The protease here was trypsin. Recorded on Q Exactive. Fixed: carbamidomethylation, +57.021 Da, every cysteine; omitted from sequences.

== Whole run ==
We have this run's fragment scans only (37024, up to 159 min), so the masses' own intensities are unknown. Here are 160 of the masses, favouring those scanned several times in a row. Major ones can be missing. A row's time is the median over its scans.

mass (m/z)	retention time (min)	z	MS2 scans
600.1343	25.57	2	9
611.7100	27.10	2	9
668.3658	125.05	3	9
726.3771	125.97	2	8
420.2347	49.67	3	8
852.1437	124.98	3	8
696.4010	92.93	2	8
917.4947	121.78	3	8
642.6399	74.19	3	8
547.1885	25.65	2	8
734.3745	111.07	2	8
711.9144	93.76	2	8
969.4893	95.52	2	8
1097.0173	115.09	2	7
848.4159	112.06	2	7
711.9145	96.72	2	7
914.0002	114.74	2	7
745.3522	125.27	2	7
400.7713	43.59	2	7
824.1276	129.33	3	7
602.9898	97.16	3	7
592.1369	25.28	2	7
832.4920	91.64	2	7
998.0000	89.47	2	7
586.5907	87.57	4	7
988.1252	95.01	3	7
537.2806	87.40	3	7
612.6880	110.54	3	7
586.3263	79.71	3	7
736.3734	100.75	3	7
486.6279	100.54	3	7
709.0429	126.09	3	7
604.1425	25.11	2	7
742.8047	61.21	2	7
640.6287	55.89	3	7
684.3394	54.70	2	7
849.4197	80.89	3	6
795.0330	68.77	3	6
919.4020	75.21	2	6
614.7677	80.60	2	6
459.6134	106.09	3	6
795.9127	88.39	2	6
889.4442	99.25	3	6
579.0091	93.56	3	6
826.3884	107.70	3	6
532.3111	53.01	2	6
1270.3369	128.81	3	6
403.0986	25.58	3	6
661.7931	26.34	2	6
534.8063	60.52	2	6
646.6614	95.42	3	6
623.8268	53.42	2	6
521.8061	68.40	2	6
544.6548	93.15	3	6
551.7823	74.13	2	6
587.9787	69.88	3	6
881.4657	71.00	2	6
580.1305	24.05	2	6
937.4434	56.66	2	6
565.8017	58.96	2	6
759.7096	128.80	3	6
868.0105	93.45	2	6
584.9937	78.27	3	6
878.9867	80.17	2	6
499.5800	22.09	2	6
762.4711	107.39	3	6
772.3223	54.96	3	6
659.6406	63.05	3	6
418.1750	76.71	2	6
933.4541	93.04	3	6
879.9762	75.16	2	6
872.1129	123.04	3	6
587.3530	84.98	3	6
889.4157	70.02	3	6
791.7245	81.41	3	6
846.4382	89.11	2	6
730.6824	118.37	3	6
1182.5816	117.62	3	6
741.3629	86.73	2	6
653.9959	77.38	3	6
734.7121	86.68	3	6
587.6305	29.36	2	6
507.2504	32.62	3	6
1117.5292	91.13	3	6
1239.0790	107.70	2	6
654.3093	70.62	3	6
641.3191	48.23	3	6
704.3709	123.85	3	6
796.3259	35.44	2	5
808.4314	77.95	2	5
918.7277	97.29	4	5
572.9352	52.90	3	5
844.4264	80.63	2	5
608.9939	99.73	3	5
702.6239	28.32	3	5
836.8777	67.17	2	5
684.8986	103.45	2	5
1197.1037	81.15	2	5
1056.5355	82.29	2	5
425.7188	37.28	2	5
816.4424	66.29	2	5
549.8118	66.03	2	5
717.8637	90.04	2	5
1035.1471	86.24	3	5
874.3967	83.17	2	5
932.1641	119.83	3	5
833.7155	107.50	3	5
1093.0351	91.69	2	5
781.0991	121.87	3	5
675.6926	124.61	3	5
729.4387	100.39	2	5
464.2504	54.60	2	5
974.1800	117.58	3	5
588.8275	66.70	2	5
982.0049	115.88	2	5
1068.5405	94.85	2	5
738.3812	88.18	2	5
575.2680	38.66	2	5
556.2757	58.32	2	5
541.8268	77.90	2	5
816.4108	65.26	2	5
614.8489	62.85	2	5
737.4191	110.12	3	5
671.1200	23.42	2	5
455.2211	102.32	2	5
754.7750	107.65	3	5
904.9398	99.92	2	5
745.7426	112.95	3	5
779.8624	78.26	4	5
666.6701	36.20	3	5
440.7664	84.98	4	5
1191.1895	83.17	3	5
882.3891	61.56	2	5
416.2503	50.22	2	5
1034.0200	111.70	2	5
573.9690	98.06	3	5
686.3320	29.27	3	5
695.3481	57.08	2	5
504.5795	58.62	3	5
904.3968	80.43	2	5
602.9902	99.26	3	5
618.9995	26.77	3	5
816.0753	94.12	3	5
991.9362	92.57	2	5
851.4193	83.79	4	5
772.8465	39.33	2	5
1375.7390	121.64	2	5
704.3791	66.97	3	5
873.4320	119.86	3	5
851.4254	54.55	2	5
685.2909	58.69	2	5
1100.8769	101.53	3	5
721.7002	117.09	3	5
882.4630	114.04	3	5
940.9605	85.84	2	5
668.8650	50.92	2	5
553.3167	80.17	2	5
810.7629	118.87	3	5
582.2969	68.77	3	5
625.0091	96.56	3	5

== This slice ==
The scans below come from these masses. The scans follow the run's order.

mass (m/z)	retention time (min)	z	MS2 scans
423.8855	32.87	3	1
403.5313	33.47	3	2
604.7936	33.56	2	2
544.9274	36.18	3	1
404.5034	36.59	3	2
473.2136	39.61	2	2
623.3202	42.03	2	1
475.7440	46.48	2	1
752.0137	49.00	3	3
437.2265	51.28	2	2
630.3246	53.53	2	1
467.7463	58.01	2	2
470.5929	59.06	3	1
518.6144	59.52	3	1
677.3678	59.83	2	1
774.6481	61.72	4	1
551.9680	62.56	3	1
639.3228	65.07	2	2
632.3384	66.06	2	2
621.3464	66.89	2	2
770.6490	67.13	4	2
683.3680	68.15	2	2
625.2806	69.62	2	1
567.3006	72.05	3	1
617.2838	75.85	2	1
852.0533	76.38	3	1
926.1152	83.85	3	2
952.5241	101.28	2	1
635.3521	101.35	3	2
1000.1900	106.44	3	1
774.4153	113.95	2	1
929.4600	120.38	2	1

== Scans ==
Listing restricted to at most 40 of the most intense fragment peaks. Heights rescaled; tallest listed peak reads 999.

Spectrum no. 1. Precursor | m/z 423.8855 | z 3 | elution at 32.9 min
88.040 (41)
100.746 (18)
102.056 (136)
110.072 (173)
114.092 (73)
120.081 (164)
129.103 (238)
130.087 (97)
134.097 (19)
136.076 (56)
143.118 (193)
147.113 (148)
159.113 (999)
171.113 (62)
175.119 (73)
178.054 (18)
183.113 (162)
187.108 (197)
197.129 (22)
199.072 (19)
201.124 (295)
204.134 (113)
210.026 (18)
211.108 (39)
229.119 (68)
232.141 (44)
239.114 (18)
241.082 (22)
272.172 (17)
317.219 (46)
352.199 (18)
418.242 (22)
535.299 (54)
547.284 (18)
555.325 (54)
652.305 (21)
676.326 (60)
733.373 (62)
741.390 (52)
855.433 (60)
Sequence: SVEVNGETHIGK - 99%
Identified fragments:
| m/z | ion |
|---|---|
| 147.113 | y1 +K |
| 204.134 | y2 +G |
| 317.219 | y3 +I |
| 159.113 | y3^2 |
| 555.325 | y5 +TH |
| 741.390 | y7 +GE |
| 855.433 | y8 +N |
| 187.108 | b2 +SV |
| 129.103 | y1-18 |
| 130.087 | y1-17 |
| 143.118 | int IG-28 |
| 171.113 | int IG |
| 201.124 | int VE-28 |
| 211.108 | int VE-18 |
| 229.119 | int VE |
| 239.114 | int TH |
| 352.199 | int THI |
| 102.056 | imm E |
| 110.072 | imm H |

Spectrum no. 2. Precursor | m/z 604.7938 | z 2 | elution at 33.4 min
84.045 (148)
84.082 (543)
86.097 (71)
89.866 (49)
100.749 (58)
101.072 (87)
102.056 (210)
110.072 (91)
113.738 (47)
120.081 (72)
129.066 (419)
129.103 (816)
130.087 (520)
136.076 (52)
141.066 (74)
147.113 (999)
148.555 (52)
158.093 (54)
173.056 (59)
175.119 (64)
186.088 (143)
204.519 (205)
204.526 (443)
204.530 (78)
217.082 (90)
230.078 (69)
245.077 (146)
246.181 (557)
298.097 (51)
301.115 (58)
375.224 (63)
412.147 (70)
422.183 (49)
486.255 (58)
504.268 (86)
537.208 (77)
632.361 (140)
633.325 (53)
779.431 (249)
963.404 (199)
Sequence: AGGDEFKEEVK - 99%
Identified fragments:
| m/z | ion |
|---|---|
| 147.113 | y1 +K |
| 246.181 | y2 +V |
| 375.224 | y3 +E |
| 504.268 | y4 +E |
| 632.361 | y5 +K |
| 779.431 | y6 +F |
| 129.066 | b2 +AG |
| 186.088 | b3 +G |
| 301.115 | b4 +D |
| 963.404 | b9 |
| 129.103 | y1-18 |
| 130.087 | y1-17 |
| 486.255 | y4-18 |
| 412.147 | b5-18 |
| 101.072 | a2 |
| 158.093 | a3 |
| 173.056 | int GD |
| 217.082 | int DE-28 |
| 230.078 | int GGD |
| 245.077 | int DE |
| 84.045 | imm E-18 |
| 84.082 | imm K-17 |
| 102.056 | imm E |
| 120.081 | imm F |

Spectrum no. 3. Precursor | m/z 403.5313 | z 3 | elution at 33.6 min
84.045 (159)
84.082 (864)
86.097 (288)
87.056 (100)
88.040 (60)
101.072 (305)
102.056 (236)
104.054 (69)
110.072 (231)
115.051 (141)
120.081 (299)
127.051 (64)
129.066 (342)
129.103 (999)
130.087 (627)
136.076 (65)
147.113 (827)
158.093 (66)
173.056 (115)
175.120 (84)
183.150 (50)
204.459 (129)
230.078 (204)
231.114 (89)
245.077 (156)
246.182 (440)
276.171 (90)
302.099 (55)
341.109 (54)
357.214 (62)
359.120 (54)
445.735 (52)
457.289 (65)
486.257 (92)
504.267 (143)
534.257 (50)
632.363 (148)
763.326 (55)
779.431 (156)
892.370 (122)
Same neutral mass as scan 2, at another charge and at about the same time. Shared peaks include scan 2's b2, y1, y2, y4, y5 and y6.
Sequence: AGGDEFKEEVK - 99%
Identified fragments:
| m/z | ion |
|---|---|
| 147.113 | y1 +K |
| 246.182 | y2 +V |
| 504.267 | y4 +EE |
| 632.363 | y5 +K |
| 779.431 | y6 +F |
| 129.066 | b2 +AG |
| 129.103 | y1-18 |
| 130.087 | y1-17 |
| 357.214 | y3-18 |
| 486.257 | y4-18 |
| 445.735 | y7-18^2 |
| 101.072 | a2 |
| 158.093 | a3 |
| 87.056 | int GG-28 |
| 115.051 | int GG |
| 173.056 | int GD |
| 230.078 | int GGD |
| 245.077 | int DE |
| 276.171 | int FK |
| 302.099 | int GDE |
| 359.120 | int GGDE |
| 534.257 | int EFKE |
| 84.045 | imm E-18 |
| 84.082 | imm K-17 |
| 88.040 | imm D |
| 102.056 | imm E |
| 120.081 | imm F |

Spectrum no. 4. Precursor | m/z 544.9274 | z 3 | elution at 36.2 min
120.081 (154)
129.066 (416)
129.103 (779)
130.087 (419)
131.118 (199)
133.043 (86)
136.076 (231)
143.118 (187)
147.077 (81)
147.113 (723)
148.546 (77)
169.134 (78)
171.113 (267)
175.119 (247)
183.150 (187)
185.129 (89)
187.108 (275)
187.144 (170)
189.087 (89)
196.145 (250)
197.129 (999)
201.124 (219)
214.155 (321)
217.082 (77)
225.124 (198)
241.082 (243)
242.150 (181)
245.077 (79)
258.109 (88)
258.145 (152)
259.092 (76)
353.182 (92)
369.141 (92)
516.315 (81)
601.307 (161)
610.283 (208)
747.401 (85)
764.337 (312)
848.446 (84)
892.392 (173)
Sequence: QIEEQLQECRGDK - 90%
Identified fragments:
| m/z | ion |
|---|---|
| 147.113 | y1 +K |
| 764.337 | y6 |
| 892.392 | y7 +Q |
| 242.150 | b2 +QI |
| 129.103 | y1-18 |
| 130.087 | y1-17 |
| 225.124 | b2-17 |
| 353.182 | b3-18 |
| 610.283 | b5-18 |
| 214.155 | a2 |
| 133.043 | imm C(cam) |

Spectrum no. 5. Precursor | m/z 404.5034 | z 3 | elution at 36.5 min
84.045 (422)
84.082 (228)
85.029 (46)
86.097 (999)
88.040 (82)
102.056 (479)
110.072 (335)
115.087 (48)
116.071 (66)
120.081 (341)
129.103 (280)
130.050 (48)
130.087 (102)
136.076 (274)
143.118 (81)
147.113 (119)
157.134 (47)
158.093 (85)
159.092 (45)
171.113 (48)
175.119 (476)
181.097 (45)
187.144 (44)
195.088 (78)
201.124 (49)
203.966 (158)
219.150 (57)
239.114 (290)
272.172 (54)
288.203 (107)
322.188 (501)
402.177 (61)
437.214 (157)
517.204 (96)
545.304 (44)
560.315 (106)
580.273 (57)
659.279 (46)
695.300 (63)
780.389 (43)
Sequence: none found

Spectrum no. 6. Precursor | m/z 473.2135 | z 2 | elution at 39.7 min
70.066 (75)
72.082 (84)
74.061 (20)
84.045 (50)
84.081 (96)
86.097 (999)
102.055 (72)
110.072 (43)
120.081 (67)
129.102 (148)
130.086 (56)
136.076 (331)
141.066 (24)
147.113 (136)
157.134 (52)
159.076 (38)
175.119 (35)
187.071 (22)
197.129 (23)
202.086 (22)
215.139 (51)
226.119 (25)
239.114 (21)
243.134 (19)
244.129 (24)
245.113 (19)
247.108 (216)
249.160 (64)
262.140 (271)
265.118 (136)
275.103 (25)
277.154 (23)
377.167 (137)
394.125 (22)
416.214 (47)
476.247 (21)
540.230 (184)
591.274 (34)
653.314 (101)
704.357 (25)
Sequence: EYLYDDK - 99%
Identified fragments:
| m/z | ion |
|---|---|
| 147.113 | y1 +K |
| 262.140 | y2 +D |
| 377.167 | y3 +D |
| 540.230 | y4 +Y |
| 653.314 | y5 +L |
| 129.102 | y1-18 |
| 130.086 | y1-17 |
| 244.129 | y2-18 |
| 245.113 | y2-17 |
| 275.103 | b2-18 |
| 102.055 | a1 |
| 265.118 | a2 |
| 249.160 | int YL-28 |
| 277.154 | int YL |
| 394.125 | int YDD |
| 84.045 | imm E-18 |
| 84.081 | imm K-17 |
| 86.097 | imm L/I |
| 136.076 | imm Y |

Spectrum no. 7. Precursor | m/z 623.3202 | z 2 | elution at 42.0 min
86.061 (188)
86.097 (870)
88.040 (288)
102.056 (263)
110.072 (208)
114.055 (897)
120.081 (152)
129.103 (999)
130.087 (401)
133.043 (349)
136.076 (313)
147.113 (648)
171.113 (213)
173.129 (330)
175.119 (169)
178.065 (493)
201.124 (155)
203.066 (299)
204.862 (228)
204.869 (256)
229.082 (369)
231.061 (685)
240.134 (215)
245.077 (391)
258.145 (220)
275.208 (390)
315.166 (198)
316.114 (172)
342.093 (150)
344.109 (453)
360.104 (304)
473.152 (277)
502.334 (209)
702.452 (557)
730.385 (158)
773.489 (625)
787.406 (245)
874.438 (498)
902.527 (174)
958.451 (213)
Sequence: (ac)-ADDEASINIKK - 99%
Identified fragments:
| m/z | ion |
|---|---|
| 147.113 | y1 +K |
| 275.208 | y2 +K |
| 502.334 | y4 +NI |
| 702.452 | y6 +SI |
| 773.489 | y7 +A |
| 902.527 | y8 +E |
| 114.055 | b1 +(ac)-A |
| 229.082 | b2 +D |
| 344.109 | b3 +D |
| 473.152 | b4 +E |
| 129.103 | y1-18 |
| 130.087 | y1-17 |
| 86.061 | a1 |
| 316.114 | a3 |
| 173.129 | int SI-28 |
| 201.124 | int SI |
| 203.066 | int DD-28 |
| 231.061 | int DD |
| 245.077 | int DE |
| 315.166 | int SIN |
| 342.093 | int DDE-18 |
| 360.104 | int DDE |
| 86.097 | imm L/I |
| 88.040 | imm D |
| 102.056 | imm E |

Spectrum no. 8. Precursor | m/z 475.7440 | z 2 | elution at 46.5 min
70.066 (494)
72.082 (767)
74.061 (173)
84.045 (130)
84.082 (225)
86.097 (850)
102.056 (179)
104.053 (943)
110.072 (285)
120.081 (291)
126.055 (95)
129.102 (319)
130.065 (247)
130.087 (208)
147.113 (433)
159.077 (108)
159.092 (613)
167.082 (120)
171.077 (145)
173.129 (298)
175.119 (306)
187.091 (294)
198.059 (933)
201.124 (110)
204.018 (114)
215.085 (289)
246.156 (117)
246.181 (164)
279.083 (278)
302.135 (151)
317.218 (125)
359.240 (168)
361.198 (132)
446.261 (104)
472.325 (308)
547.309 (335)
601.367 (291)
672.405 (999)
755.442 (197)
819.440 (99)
Sequence: MM(ox)AEILAR - 95%; alternatively M(ox)MAEILAR - 5%
The doubt is over which residue is modified.
Identified fragments, taking the likeliest candidate:
| m/z | ion |
|---|---|
| 175.119 | y1 +R |
| 246.156 | y2 +A |
| 359.240 | y3 +L |
| 472.325 | y4 +I |
| 601.367 | y5 +E |
| 672.405 | y6 +A |
| 819.440 | y7 +M(ox) |
| 279.083 | b2 +MM(ox) |
| 755.442 | y7-64 |
| 215.085 | b2-64 |
| 84.045 | imm E-18 |
| 86.097 | imm L/I |
| 102.056 | imm E |
| 104.053 | imm M |

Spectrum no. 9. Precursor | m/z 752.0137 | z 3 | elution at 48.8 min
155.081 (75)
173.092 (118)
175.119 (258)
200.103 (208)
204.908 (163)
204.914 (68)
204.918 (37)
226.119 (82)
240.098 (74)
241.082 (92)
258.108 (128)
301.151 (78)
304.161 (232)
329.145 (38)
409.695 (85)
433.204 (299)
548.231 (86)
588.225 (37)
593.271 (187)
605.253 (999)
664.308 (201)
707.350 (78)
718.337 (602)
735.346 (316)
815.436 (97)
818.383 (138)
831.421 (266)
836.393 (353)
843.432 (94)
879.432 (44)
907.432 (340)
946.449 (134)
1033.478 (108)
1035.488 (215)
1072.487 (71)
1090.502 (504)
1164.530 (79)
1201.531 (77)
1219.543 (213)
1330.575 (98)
Sequence: RTSTM(ox)AATAQEGSDLLGDEER - 99%
Identified fragments:
| m/z | ion |
|---|---|
| 175.119 | y1 +R |
| 304.161 | y2 +E |
| 433.204 | y3 +E |
| 548.231 | y4 +D |
| 605.253 | y5 +G |
| 718.337 | y6 +L |
| 831.421 | y7 +L |
| 946.449 | y8 +D |
| 1033.478 | y9 +S |
| 1090.502 | y10 +G |
| 1219.543 | y11 +E |
| 593.271 | b5 |
| 664.308 | b6 +A |
| 735.346 | b7 +A |
| 836.393 | b8 +T |
| 907.432 | b9 +A |
| 1035.488 | b10 +Q |
| 1164.530 | b11 +E |
| 588.225 | y5-17 |
| 1072.487 | y10-18 |
| 1201.531 | y11-18 |
| 1330.575 | y12-17 |
| 818.383 | b8-18 |
| 409.695 | b8-18^2 |
| 843.432 | b9-64 |
| 707.350 | a7 |
| 879.432 | a9 |
| 155.081 | int AT-18 |
| 173.092 | int AT |
| 200.103 | int AQ |
| 240.098 | int QE-18 |
| 258.108 | int QE |
| 301.151 | int TAQ |
| 329.145 | int AQE |

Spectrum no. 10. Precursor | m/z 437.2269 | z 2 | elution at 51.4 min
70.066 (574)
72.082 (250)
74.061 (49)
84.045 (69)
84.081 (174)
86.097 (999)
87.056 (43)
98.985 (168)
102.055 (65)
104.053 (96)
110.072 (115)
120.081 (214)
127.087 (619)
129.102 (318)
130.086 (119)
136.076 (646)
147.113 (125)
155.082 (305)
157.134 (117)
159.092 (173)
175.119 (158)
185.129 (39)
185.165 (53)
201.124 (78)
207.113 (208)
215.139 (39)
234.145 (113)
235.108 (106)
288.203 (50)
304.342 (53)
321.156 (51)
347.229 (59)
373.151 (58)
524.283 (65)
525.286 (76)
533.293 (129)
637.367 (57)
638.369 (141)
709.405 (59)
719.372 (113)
Sequence: none found

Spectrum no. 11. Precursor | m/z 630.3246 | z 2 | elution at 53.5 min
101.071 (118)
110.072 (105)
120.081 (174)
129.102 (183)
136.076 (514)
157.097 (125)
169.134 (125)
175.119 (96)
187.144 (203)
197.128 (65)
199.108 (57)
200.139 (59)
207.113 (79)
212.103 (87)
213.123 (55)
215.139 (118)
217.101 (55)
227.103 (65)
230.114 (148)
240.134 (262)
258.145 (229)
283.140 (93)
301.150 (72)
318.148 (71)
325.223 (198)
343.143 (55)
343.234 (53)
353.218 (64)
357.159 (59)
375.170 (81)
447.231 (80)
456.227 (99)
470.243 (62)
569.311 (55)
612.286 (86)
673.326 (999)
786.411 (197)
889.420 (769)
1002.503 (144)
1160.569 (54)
Sequence: KELCAAVSPER - 85%
Identified fragments:
| m/z | ion |
|---|---|
| 175.119 | y1 +R |
| 889.420 | y8 |
| 1002.503 | y9 +L |
| 258.145 | b2 +KE |
| 240.134 | b2-18 |
| 353.218 | b3-18 |
| 343.234 | a3 |
| 199.108 | int PE-28 |
| 227.103 | int PE |

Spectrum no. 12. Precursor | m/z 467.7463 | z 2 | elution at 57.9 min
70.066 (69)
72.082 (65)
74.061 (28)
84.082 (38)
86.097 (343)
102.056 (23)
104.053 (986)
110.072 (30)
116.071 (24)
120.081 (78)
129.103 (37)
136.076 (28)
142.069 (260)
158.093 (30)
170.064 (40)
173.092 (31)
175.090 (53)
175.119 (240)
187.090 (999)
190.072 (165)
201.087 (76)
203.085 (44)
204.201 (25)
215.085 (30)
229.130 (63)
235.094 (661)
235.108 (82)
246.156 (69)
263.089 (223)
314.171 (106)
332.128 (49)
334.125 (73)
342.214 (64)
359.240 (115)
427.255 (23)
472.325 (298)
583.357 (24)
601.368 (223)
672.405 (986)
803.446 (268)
Relative to scan 8, the neutral mass is about 16.00 Da lighter. The peaks in common include that scan's y1, y2, y3, y4, y5 and y6. Shifted by that mass: scan 8's b2 to 263.089, y7 to 803.446.
Sequence: MMAEILAR - 99%
Identified fragments:
| m/z | ion |
|---|---|
| 175.119 | y1 +R |
| 246.156 | y2 +A |
| 359.240 | y3 +L |
| 472.325 | y4 +I |
| 601.368 | y5 +E |
| 672.405 | y6 +A |
| 803.446 | y7 +M |
| 263.089 | b2 +MM |
| 334.125 | b3 +A |
| 158.093 | y1-17 |
| 229.130 | y2-17 |
| 342.214 | y3-17 |
| 583.357 | y5-18 |
| 235.094 | a2 |
| 173.092 | int AE-28 |
| 175.090 | int MA-28 |
| 201.087 | int AE |
| 203.085 | int MA |
| 314.171 | int AEI |
| 332.128 | int MAE |
| 427.255 | int AEIL |
| 86.097 | imm L/I |
| 102.056 | imm E |
| 104.053 | imm M |

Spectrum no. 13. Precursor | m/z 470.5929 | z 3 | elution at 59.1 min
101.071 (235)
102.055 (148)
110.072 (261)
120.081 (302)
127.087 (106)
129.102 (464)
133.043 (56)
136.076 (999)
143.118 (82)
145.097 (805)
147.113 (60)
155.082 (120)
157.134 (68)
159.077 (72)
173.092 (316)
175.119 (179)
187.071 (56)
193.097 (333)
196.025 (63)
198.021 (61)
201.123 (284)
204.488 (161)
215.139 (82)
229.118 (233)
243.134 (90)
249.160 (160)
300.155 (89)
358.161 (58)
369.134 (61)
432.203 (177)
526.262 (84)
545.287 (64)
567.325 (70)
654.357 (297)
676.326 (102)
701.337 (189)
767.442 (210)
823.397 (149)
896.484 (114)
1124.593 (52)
Sequence: TALDIEISTYRK - 99%
Identified fragments:
| m/z | ion |
|---|---|
| 147.113 | y1 +K |
| 567.325 | y4 +TYR |
| 654.357 | y5 +S |
| 767.442 | y6 +I |
| 896.484 | y7 +E |
| 1124.593 | y9 +DI |
| 173.092 | b2 +TA |
| 129.102 | y1-18 |
| 155.082 | b2-18 |
| 145.097 | a2 |
| 201.123 | int IS |
| 215.139 | int IE-28 |
| 229.118 | int LD |
| 243.134 | int IE |
| 300.155 | int ALD |
| 358.161 | int DIE |
| 102.055 | imm E |
| 136.076 | imm Y |

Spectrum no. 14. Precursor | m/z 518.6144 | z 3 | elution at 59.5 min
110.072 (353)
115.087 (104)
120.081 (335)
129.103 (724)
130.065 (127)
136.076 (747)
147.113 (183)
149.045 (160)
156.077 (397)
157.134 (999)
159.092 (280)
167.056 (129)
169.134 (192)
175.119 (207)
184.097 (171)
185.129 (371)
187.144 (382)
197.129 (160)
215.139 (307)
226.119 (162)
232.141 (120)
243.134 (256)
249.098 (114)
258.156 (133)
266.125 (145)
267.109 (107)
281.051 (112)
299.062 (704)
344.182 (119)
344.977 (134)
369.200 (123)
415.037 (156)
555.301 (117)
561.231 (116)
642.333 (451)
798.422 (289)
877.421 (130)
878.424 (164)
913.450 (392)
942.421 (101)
Sequence: AILETIDGVSSVHGR - 99%
Identified fragments:
| m/z | ion |
|---|---|
| 175.119 | y1 +R |
| 232.141 | y2 +G |
| 369.200 | y3 +H |
| 555.301 | y5 +SV |
| 642.333 | y6 +S |
| 798.422 | y8 +GV |
| 913.450 | y9 +D |
| 185.129 | b2 +AI |
| 157.134 | a2 |
| 344.182 | int LET |
| 110.072 | imm H |

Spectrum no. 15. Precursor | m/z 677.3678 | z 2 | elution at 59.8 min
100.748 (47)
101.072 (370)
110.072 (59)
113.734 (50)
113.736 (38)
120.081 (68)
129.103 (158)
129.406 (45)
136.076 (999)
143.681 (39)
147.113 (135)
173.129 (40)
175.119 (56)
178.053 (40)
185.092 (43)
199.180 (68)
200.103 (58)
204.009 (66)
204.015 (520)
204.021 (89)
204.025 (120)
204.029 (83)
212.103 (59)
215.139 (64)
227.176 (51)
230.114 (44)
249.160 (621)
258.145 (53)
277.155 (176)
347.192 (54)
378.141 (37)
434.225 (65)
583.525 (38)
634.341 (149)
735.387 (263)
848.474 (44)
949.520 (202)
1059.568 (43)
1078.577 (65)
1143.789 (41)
Sequence: YLQTLTSISAEK - 99%
Identified fragments:
| m/z | ion |
|---|---|
| 147.113 | y1 +K |
| 347.192 | y3 +AE |
| 434.225 | y4 +S |
| 634.341 | y6 +SI |
| 735.387 | y7 +T |
| 848.474 | y8 +L |
| 949.520 | y9 +T |
| 277.155 | b2 +YL |
| 1078.577 | b10 |
| 129.103 | y1-18 |
| 258.145 | y2-18 |
| 1059.568 | y10-18 |
| 249.160 | a2 |
| 212.103 | int QT-18 |
| 215.139 | int TL |
| 230.114 | int QT |
| 101.072 | imm Q |
| 136.076 | imm Y |

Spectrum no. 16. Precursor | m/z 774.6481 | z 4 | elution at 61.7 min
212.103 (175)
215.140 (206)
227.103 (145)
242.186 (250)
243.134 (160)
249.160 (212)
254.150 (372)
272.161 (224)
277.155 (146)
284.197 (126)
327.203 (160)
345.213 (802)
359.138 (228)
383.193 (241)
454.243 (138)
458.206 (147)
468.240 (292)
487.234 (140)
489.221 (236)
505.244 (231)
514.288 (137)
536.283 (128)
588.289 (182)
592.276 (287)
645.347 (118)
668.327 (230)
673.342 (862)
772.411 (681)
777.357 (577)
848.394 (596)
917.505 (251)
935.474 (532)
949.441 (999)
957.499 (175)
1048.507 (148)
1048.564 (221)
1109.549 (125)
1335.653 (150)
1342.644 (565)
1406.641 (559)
Sequence: ALVDHHVYLEGTLLKPNM(ox)VTAGQSCPTK - 99%
Identified fragments:
| m/z | ion |
|---|---|
| 345.213 | y3 +PTK |
| 505.244 | y4 +C |
| 592.276 | y5 +S |
| 777.357 | y7 +GQ |
| 848.394 | y8 +A |
| 949.441 | y9 +T |
| 1048.507 | y10 +V |
| 1406.641 | y13 +PNM(ox) |
| 284.197 | b3 +ALV |
| 536.283 | b5 +DH |
| 673.342 | b6 +H |
| 772.411 | b7 +V |
| 935.474 | b8 +Y |
| 468.240 | b8^2 |
| 1048.564 | b9 +L |
| 327.203 | y3-18 |
| 487.234 | y4-18 |
| 1342.644 | y13-64 |
| 645.347 | a6 |
| 212.103 | int PN |
| 215.140 | int TL |
| 242.186 | int LK |
| 243.134 | int LE |
| 249.160 | int YL-28 |
| 254.150 | int GTL-18 |
| 272.161 | int GTL |
| 277.155 | int YL |
| 359.138 | int PNM(ox) |
| 458.206 | int PNM(ox)V |
| 489.221 | int VDHH |

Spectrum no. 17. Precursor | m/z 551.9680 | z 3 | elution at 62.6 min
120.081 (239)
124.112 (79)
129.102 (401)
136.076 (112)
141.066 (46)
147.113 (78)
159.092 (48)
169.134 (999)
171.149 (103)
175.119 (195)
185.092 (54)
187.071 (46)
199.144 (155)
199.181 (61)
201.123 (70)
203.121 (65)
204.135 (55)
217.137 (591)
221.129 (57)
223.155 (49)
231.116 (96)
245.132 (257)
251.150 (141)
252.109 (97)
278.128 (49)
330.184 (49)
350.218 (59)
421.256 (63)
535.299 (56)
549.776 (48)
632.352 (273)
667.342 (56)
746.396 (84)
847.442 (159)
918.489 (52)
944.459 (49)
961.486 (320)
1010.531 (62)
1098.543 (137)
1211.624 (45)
Sequence: LMVVLHNTNPNFVR - 99%
Identified fragments:
| m/z | ion |
|---|---|
| 175.119 | y1 +R |
| 421.256 | y3 +FV |
| 535.299 | y4 +N |
| 632.352 | y5 +P |
| 746.396 | y6 +N |
| 847.442 | y7 +T |
| 961.486 | y8 +N |
| 1098.543 | y9 +H |
| 549.776 | y9^2 |
| 1211.624 | y10 +L |
| 245.132 | b2 +LM |
| 944.459 | y8-17 |
| 217.137 | a2 |
| 171.149 | int VV-28 |
| 199.144 | int VV |
| 203.121 | int MV-28 |
| 223.155 | int LH-28 |
| 231.116 | int MV |
| 251.150 | int LH |
| 252.109 | int HN |
| 330.184 | int MVV |
| 350.218 | int VLH |
| 120.081 | imm F |

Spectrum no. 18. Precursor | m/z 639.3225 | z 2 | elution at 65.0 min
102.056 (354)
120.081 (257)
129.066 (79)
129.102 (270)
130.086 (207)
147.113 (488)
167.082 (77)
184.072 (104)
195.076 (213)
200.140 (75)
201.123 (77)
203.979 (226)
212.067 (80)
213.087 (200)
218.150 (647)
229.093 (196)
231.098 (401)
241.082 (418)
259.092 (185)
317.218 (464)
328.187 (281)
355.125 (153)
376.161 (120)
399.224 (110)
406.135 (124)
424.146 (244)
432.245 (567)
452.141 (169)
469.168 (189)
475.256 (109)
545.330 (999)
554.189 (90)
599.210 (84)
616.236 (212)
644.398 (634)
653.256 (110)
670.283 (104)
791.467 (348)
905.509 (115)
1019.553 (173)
Sequence: EENNFVLDVAK - 99%
Identified fragments:
| m/z | ion |
|---|---|
| 147.113 | y1 +K |
| 218.150 | y2 +A |
| 317.218 | y3 +V |
| 432.245 | y4 +D |
| 545.330 | y5 +L |
| 644.398 | y6 +V |
| 791.467 | y7 +F |
| 905.509 | y8 +N |
| 1019.553 | y9 +N |
| 259.092 | b2 +EE |
| 129.102 | y1-18 |
| 130.086 | y1-17 |
| 200.140 | y2-18 |
| 201.123 | y2-17 |
| 241.082 | b2-18 |
| 355.125 | b3-18 |
| 469.168 | b4-18 |
| 616.236 | b5-18 |
| 102.056 | a1 |
| 231.098 | a2 |
| 229.093 | int NN |
| 328.187 | int VLD |
| 376.161 | int NNF |
| 399.224 | int LDVA |
| 475.256 | int FVLD |
| 120.081 | imm F |

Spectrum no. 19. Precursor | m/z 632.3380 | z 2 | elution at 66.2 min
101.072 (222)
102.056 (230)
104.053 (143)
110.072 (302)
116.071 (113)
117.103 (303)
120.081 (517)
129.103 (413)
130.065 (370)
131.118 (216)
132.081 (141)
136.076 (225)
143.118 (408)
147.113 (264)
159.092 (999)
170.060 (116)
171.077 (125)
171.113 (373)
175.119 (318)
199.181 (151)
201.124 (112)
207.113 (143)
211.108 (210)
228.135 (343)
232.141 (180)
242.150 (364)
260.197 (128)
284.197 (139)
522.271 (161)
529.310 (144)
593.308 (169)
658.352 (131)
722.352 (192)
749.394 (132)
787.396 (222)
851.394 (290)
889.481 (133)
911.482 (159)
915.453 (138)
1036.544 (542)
Sequence: VQSTVQEIFGR - 90%
Identified fragments:
| m/z | ion |
|---|---|
| 175.119 | y1 +R |
| 232.141 | y2 +G |
| 749.394 | y6 |
| 1036.544 | y9 +STV |
| 228.135 | b2 +VQ |
| 211.108 | b2-17 |
| 101.072 | imm Q |
| 102.056 | imm E |
| 120.081 | imm F |

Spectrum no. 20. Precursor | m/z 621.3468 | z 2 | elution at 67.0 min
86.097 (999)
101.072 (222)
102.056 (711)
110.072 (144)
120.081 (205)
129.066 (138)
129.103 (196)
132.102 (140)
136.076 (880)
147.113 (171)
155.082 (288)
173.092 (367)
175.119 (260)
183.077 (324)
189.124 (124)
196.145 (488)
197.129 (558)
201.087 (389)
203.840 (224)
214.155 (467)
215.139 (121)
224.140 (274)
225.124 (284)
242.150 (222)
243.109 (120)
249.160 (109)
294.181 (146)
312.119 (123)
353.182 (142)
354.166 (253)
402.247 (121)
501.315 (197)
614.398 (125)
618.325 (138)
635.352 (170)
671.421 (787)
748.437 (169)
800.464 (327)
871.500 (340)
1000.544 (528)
Sequence: QLEAEGLVNLR - 99%
Identified fragments:
| m/z | ion |
|---|---|
| 175.119 | y1 +R |
| 402.247 | y3 +NL |
| 501.315 | y4 +V |
| 614.398 | y5 +L |
| 671.421 | y6 +G |
| 800.464 | y7 +E |
| 871.500 | y8 +A |
| 1000.544 | y9 +E |
| 242.150 | b2 +QL |
| 224.140 | b2-18 |
| 225.124 | b2-17 |
| 353.182 | b3-18 |
| 354.166 | b3-17 |
| 101.072 | a1 |
| 214.155 | a2 |
| 173.092 | int EA-28 |
| 183.077 | int EA-18 |
| 201.087 | int EA |
| 86.097 | imm L/I |
| 102.056 | imm E |

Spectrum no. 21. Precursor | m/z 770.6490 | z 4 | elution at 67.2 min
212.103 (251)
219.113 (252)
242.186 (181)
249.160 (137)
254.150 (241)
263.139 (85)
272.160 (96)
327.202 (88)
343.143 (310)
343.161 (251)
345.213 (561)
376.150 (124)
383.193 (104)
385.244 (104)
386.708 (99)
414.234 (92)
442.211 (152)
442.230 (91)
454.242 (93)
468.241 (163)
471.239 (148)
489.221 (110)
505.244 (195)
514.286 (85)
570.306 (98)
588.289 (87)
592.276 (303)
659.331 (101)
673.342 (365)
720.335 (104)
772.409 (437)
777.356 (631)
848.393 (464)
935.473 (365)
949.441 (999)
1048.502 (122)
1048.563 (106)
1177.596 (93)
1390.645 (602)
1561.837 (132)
Compared with scan 16, the neutral mass is about 16.00 Da lighter. The peaks in common include that scan's b9, y3, y4, y5, y7, y8, y9 and y10. Moved by the same mass: scan 16's y13 to 1390.645.
Sequence: ALVDHHVYLEGTLLKPNMVTAGQSCPTK - 99%
Identified fragments:
| m/z | ion |
|---|---|
| 345.213 | y3 +PTK |
| 505.244 | y4 +C |
| 592.276 | y5 +S |
| 720.335 | y6 +Q |
| 777.356 | y7 +G |
| 848.393 | y8 +A |
| 949.441 | y9 +T |
| 1048.502 | y10 +V |
| 1390.645 | y13 +PNM |
| 673.342 | b6 |
| 772.409 | b7 +V |
| 386.708 | b7^2 |
| 935.473 | b8 +Y |
| 468.241 | b8^2 |
| 1048.563 | b9 +L |
| 1177.596 | b10 +E |
| 1561.837 | b14 |
| 327.202 | y3-18 |
| 659.331 | b12-18^2 |
| 212.103 | int PN |
| 242.186 | int LK |
| 254.150 | int GTL-18 |
| 263.139 | int VY |
| 272.160 | int GTL |
| 343.143 | int PNM |
| 385.244 | int GTLL |
| 442.211 | int PNMV |
| 471.239 | int KPNM |
| 489.221 | int VDHH |

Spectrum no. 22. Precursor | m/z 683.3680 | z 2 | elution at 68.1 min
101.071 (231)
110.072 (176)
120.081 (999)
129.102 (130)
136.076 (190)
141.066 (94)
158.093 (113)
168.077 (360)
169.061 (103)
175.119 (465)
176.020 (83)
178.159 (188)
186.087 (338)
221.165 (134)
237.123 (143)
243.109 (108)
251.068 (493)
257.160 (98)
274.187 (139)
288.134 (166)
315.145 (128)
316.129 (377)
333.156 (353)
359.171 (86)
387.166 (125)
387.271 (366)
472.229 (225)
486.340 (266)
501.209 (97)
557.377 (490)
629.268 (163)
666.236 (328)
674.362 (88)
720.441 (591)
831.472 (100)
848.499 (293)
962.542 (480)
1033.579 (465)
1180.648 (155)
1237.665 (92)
Sequence: QGFANQYAVLVR - 99%
Identified fragments:
| m/z | ion |
|---|---|
| 175.119 | y1 +R |
| 274.187 | y2 +V |
| 387.271 | y3 +L |
| 486.340 | y4 +V |
| 557.377 | y5 +A |
| 720.441 | y6 +Y |
| 848.499 | y7 +Q |
| 962.542 | y8 +N |
| 1033.579 | y9 +A |
| 1180.648 | y10 +F |
| 1237.665 | y11 +G |
| 186.087 | b2 +QG |
| 333.156 | b3 +F |
| 257.160 | y2-17 |
| 831.472 | y7-17 |
| 168.077 | b2-18 |
| 169.061 | b2-17 |
| 315.145 | b3-18 |
| 316.129 | b3-17 |
| 387.166 | b4-17 |
| 501.209 | b5-17 |
| 629.268 | b6-17 |
| 101.071 | a1 |
| 158.093 | a2 |
| 674.362 | prec-18^2 |
| 243.109 | int NQ |
| 120.081 | imm F |
| 136.076 | imm Y |

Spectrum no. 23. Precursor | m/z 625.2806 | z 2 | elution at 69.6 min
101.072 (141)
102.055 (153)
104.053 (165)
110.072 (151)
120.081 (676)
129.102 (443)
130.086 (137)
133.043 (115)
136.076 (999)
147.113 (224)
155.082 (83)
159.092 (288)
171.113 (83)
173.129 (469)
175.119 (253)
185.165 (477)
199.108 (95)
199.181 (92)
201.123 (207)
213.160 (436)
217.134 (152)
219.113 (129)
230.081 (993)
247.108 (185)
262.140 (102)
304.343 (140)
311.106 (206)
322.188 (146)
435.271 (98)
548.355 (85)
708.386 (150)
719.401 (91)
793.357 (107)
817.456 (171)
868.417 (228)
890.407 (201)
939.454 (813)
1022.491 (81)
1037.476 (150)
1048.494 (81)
Sequence: YM(ox)ACCLLFR - 99%
Identified fragments:
| m/z | ion |
|---|---|
| 175.119 | y1 +R |
| 322.188 | y2 +F |
| 435.271 | y3 +L |
| 548.355 | y4 +L |
| 708.386 | y5 +C |
| 868.417 | y6 +C |
| 939.454 | y7 +A |
| 311.106 | b2 +YM(ox) |
| 1022.491 | y8-64 |
| 247.108 | b2-64 |
| 104.053 | imm M |
| 120.081 | imm F |
| 133.043 | imm C(cam) |
| 136.076 | imm Y |

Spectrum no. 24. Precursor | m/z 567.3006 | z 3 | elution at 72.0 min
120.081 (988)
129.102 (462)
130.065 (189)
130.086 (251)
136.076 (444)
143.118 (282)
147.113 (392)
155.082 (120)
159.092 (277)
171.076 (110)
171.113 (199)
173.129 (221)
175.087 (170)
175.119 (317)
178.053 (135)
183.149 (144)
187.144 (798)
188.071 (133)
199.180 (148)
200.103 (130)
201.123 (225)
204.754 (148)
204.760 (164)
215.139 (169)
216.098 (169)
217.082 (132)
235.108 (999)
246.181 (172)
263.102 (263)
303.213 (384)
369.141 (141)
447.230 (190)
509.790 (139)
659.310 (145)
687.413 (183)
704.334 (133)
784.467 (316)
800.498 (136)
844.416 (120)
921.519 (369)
Sequence: EAADIISESPSALQLR - 60%
Identified fragments:
| m/z | ion |
|---|---|
| 175.119 | y1 +R |
| 687.413 | y6 |
| 784.467 | y7 +P |
| 369.141 | b4-18 |

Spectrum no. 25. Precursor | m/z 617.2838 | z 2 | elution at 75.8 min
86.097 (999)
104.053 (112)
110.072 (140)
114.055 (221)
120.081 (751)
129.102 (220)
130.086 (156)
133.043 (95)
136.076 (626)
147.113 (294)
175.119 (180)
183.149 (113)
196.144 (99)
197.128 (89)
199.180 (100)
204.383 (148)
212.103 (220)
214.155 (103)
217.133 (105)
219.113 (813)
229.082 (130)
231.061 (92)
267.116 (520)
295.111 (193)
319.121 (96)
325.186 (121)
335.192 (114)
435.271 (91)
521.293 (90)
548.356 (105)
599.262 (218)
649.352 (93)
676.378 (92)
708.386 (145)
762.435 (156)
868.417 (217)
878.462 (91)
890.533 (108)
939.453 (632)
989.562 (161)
Relative to scan 23, this peptide measures about 15.99 Da lighter. Shared peaks include that scan's y1, y3, y4, y5, y6 and y7. Moved by the same mass: that scan's b2 to 295.111.
Sequence: YMACCLLFR - 99%
Identified fragments:
| m/z | ion |
|---|---|
| 175.119 | y1 +R |
| 435.271 | y3 +LF |
| 548.356 | y4 +L |
| 708.386 | y5 +C |
| 868.417 | y6 +C |
| 939.453 | y7 +A |
| 295.111 | b2 +YM |
| 267.116 | a2 |
| 86.097 | imm L/I |
| 104.053 | imm M |
| 120.081 | imm F |
| 133.043 | imm C(cam) |
| 136.076 | imm Y |

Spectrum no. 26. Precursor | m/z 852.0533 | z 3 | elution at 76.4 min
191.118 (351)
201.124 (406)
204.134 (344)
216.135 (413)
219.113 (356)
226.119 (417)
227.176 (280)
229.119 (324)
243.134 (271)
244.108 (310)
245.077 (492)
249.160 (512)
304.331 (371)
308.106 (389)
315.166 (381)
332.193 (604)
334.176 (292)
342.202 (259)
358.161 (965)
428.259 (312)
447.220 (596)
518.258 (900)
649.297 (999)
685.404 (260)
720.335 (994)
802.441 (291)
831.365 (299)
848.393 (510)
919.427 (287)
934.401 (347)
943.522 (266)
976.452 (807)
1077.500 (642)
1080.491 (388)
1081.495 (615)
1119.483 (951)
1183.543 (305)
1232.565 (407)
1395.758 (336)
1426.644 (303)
Sequence: SKWGILDIEDCCTGAQAMADQGK - 99%
Identified fragments:
| m/z | ion |
|---|---|
| 204.134 | y2 +GK |
| 332.193 | y3 +Q |
| 447.220 | y4 +D |
| 518.258 | y5 +A |
| 649.297 | y6 +M |
| 720.335 | y7 +A |
| 848.393 | y8 +Q |
| 919.427 | y9 +A |
| 976.452 | y10 +G |
| 1077.500 | y11 +T |
| 216.135 | b2 +SK |
| 685.404 | b6 |
| 315.166 | y3-17 |
| 831.365 | y8-17 |
| 201.124 | int LD-28 |
| 227.176 | int IL |
| 229.119 | int LD |
| 243.134 | int IE |
| 244.108 | int WG |
| 245.077 | int ED |
| 342.202 | int ILD |
| 358.161 | int DIE |

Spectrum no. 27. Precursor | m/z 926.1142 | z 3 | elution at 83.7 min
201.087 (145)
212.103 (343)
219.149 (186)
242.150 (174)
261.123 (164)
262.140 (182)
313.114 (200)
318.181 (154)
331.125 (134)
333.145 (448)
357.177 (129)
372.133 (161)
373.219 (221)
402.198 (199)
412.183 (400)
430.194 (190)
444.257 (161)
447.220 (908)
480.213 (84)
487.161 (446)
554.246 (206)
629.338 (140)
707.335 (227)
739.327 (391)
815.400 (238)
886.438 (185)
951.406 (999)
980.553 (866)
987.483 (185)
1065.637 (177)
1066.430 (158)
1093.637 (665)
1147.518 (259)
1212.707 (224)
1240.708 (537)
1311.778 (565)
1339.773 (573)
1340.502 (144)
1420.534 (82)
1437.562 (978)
Sequence: LSQDRPLLGIFVPNCDPDGQYEDK - 90%
Identified fragments:
| m/z | ion |
|---|---|
| 262.140 | y2 +DK |
| 554.246 | y4 +YE |
| 739.327 | y6 +GQ |
| 951.406 | y8 +PD |
| 1066.430 | y9 +D |
| 1340.502 | y11 +NC |
| 1437.562 | y12 +P |
| 980.553 | b9 |
| 1093.637 | b10 +I |
| 1240.708 | b11 +F |
| 1339.773 | b12 +V |
| 333.145 | y5-17^2 |
| 1420.534 | y12-17 |
| 1065.637 | a10 |
| 1212.707 | a11 |
| 1311.778 | a12 |
| 212.103 | int PN |
| 313.114 | int SQD-18 |
| 318.181 | int GIF |
| 331.125 | int SQD |
| 372.133 | int PNC |
| 487.161 | int PNCD |

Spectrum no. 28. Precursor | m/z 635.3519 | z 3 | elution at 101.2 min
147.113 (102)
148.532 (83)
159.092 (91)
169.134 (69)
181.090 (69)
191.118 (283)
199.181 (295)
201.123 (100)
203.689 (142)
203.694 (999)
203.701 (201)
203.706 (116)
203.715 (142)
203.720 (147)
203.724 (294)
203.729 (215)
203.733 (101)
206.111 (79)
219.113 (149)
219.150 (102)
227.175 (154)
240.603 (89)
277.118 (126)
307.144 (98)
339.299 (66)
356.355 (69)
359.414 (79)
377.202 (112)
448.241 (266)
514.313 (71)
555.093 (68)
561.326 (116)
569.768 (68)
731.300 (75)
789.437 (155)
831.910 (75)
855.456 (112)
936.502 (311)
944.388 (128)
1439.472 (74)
Sequence: ILVGTNAGEIFEVLATEK - 90%
Identified fragments:
| m/z | ion |
|---|---|
| 147.113 | y1 +K |
| 377.202 | y3 +TE |
| 448.241 | y4 +A |
| 561.326 | y5 +L |
| 789.437 | y7 +EV |
| 936.502 | y8 +F |
| 227.175 | b2 +IL |
| 855.456 | b9 |
| 199.181 | a2 |

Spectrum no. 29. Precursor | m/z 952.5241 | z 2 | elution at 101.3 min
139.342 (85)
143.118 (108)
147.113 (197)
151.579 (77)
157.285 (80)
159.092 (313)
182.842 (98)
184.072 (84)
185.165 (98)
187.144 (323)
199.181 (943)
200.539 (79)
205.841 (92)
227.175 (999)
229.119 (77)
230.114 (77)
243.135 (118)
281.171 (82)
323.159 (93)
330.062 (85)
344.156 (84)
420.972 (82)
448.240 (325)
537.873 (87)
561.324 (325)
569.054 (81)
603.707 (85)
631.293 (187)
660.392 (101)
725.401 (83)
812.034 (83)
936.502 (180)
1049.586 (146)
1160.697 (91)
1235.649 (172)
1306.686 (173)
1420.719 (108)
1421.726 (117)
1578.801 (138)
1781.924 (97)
The same neutral mass as scan 28, at another charge and at about the same time. Shared peaks include scan 28's b2, y1, y4, y5 and y8.
Sequence: ILVGTNAGEIFEVLATEK - 99%
Identified fragments:
| m/z | ion |
|---|---|
| 147.113 | y1 +K |
| 448.240 | y4 +ATE |
| 561.324 | y5 +L |
| 660.392 | y6 +V |
| 936.502 | y8 +FE |
| 1049.586 | y9 +I |
| 1235.649 | y11 +GE |
| 1306.686 | y12 +A |
| 1420.719 | y13 +N |
| 1578.801 | y15 +GT |
| 227.175 | b2 +IL |
| 199.181 | a2 |
| 229.119 | int EV |
| 243.135 | int EI |
| 344.156 | int GTNA |
| 1421.726 | y13 iso1 |

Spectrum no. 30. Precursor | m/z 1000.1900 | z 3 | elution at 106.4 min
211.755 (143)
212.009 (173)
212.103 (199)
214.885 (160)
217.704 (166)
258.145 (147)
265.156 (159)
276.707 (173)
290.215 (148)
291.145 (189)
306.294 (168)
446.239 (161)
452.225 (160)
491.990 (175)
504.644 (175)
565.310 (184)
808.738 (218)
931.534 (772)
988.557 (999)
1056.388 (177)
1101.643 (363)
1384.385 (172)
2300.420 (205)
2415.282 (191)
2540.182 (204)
Sequence: LSFDDPNPLHIDATFNVIGPGLVLYNR at M+1 - 60%
Identified fragments:
| m/z | ion |
|---|---|
| 452.225 | y3 +YNR |
| 565.310 | y4 +L |
| 931.534 | y8 |
| 988.557 | y9 +G |
| 1101.643 | y10 +I |
| 212.103 | int PN |

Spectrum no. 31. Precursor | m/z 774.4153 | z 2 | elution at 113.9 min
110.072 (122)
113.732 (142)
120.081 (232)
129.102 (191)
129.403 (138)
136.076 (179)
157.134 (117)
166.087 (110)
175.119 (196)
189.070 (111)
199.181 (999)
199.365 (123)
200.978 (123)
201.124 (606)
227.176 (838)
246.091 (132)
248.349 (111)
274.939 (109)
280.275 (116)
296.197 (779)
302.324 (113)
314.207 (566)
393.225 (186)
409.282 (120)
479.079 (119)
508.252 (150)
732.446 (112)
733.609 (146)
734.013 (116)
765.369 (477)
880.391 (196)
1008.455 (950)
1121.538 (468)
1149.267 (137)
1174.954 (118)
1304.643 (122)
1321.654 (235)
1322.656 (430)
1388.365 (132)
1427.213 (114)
Sequence: ILSLIQDWADAFR - 99%
Identified fragments:
| m/z | ion |
|---|---|
| 175.119 | y1 +R |
| 393.225 | y3 +AF |
| 508.252 | y4 +D |
| 765.369 | y6 +WA |
| 880.391 | y7 +D |
| 1008.455 | y8 +Q |
| 1121.538 | y9 +I |
| 1321.654 | y11 +SL |
| 227.176 | b2 +IL |
| 314.207 | b3 +S |
| 296.197 | b3-18 |
| 409.282 | b4-18 |
| 199.181 | a2 |
| 201.124 | int LS |
| 120.081 | imm F |

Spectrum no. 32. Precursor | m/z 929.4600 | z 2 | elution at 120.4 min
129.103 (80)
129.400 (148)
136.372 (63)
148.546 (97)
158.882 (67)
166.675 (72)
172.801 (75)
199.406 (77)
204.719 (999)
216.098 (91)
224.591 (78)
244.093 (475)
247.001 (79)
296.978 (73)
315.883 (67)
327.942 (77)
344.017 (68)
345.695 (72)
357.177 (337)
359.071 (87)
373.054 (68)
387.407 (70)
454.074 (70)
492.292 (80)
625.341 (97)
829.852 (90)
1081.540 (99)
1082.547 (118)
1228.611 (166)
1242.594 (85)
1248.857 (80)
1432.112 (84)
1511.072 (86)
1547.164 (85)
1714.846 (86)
Sequence: NELSSVFPEMVSFLMK - 90%
Identified fragments:
| m/z | ion |
|---|---|
| 625.341 | y5 |
| 1081.540 | y9 |
| 1228.611 | y10 +F |
| 244.093 | b2 +NE |
| 357.177 | b3 +L |
| 129.103 | y1-18 |
| 216.098 | a2 |
| 1082.547 | y9 iso1 |

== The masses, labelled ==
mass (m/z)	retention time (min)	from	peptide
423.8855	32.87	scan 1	SVEVNGETHIGK
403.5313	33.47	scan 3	AGGDEFKEEVK
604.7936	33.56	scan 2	AGGDEFKEEVK
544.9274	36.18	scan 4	QIEEQLQECRGDK
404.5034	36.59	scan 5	unknown
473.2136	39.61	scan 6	EYLYDDK
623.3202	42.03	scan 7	(ac)-ADDEASINIKK
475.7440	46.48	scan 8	MM(ox)AEILAR (site uncertain)
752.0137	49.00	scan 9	RTSTM(ox)AATAQEGSDLLGDEER
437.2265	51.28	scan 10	unknown
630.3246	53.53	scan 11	KELCAAVSPER
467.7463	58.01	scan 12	MMAEILAR
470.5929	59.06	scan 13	TALDIEISTYRK
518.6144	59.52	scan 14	AILETIDGVSSVHGR
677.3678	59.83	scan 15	YLQTLTSISAEK
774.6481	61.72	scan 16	ALVDHHVYLEGTLLKPNM(ox)VTAGQSCPTK
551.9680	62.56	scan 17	LMVVLHNTNPNFVR
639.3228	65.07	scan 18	EENNFVLDVAK
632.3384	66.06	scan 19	VQSTVQEIFGR
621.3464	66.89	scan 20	QLEAEGLVNLR
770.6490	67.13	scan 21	ALVDHHVYLEGTLLKPNMVTAGQSCPTK
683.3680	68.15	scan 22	QGFANQYAVLVR
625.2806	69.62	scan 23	YM(ox)ACCLLFR
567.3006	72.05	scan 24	EAADIISESPSALQLR (uncertain)
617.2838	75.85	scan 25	YMACCLLFR
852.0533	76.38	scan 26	SKWGILDIEDCCTGAQAMADQGK
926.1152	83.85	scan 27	LSQDRPLLGIFVPNCDPDGQYEDK
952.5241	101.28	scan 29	ILVGTNAGEIFEVLATEK
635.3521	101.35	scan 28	ILVGTNAGEIFEVLATEK
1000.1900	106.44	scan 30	LSFDDPNPLHIDATFNVIGPGLVLYNR at M+1 (uncertain)
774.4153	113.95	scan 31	ILSLIQDWADAFR
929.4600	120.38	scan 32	NELSSVFPEMVSFLMK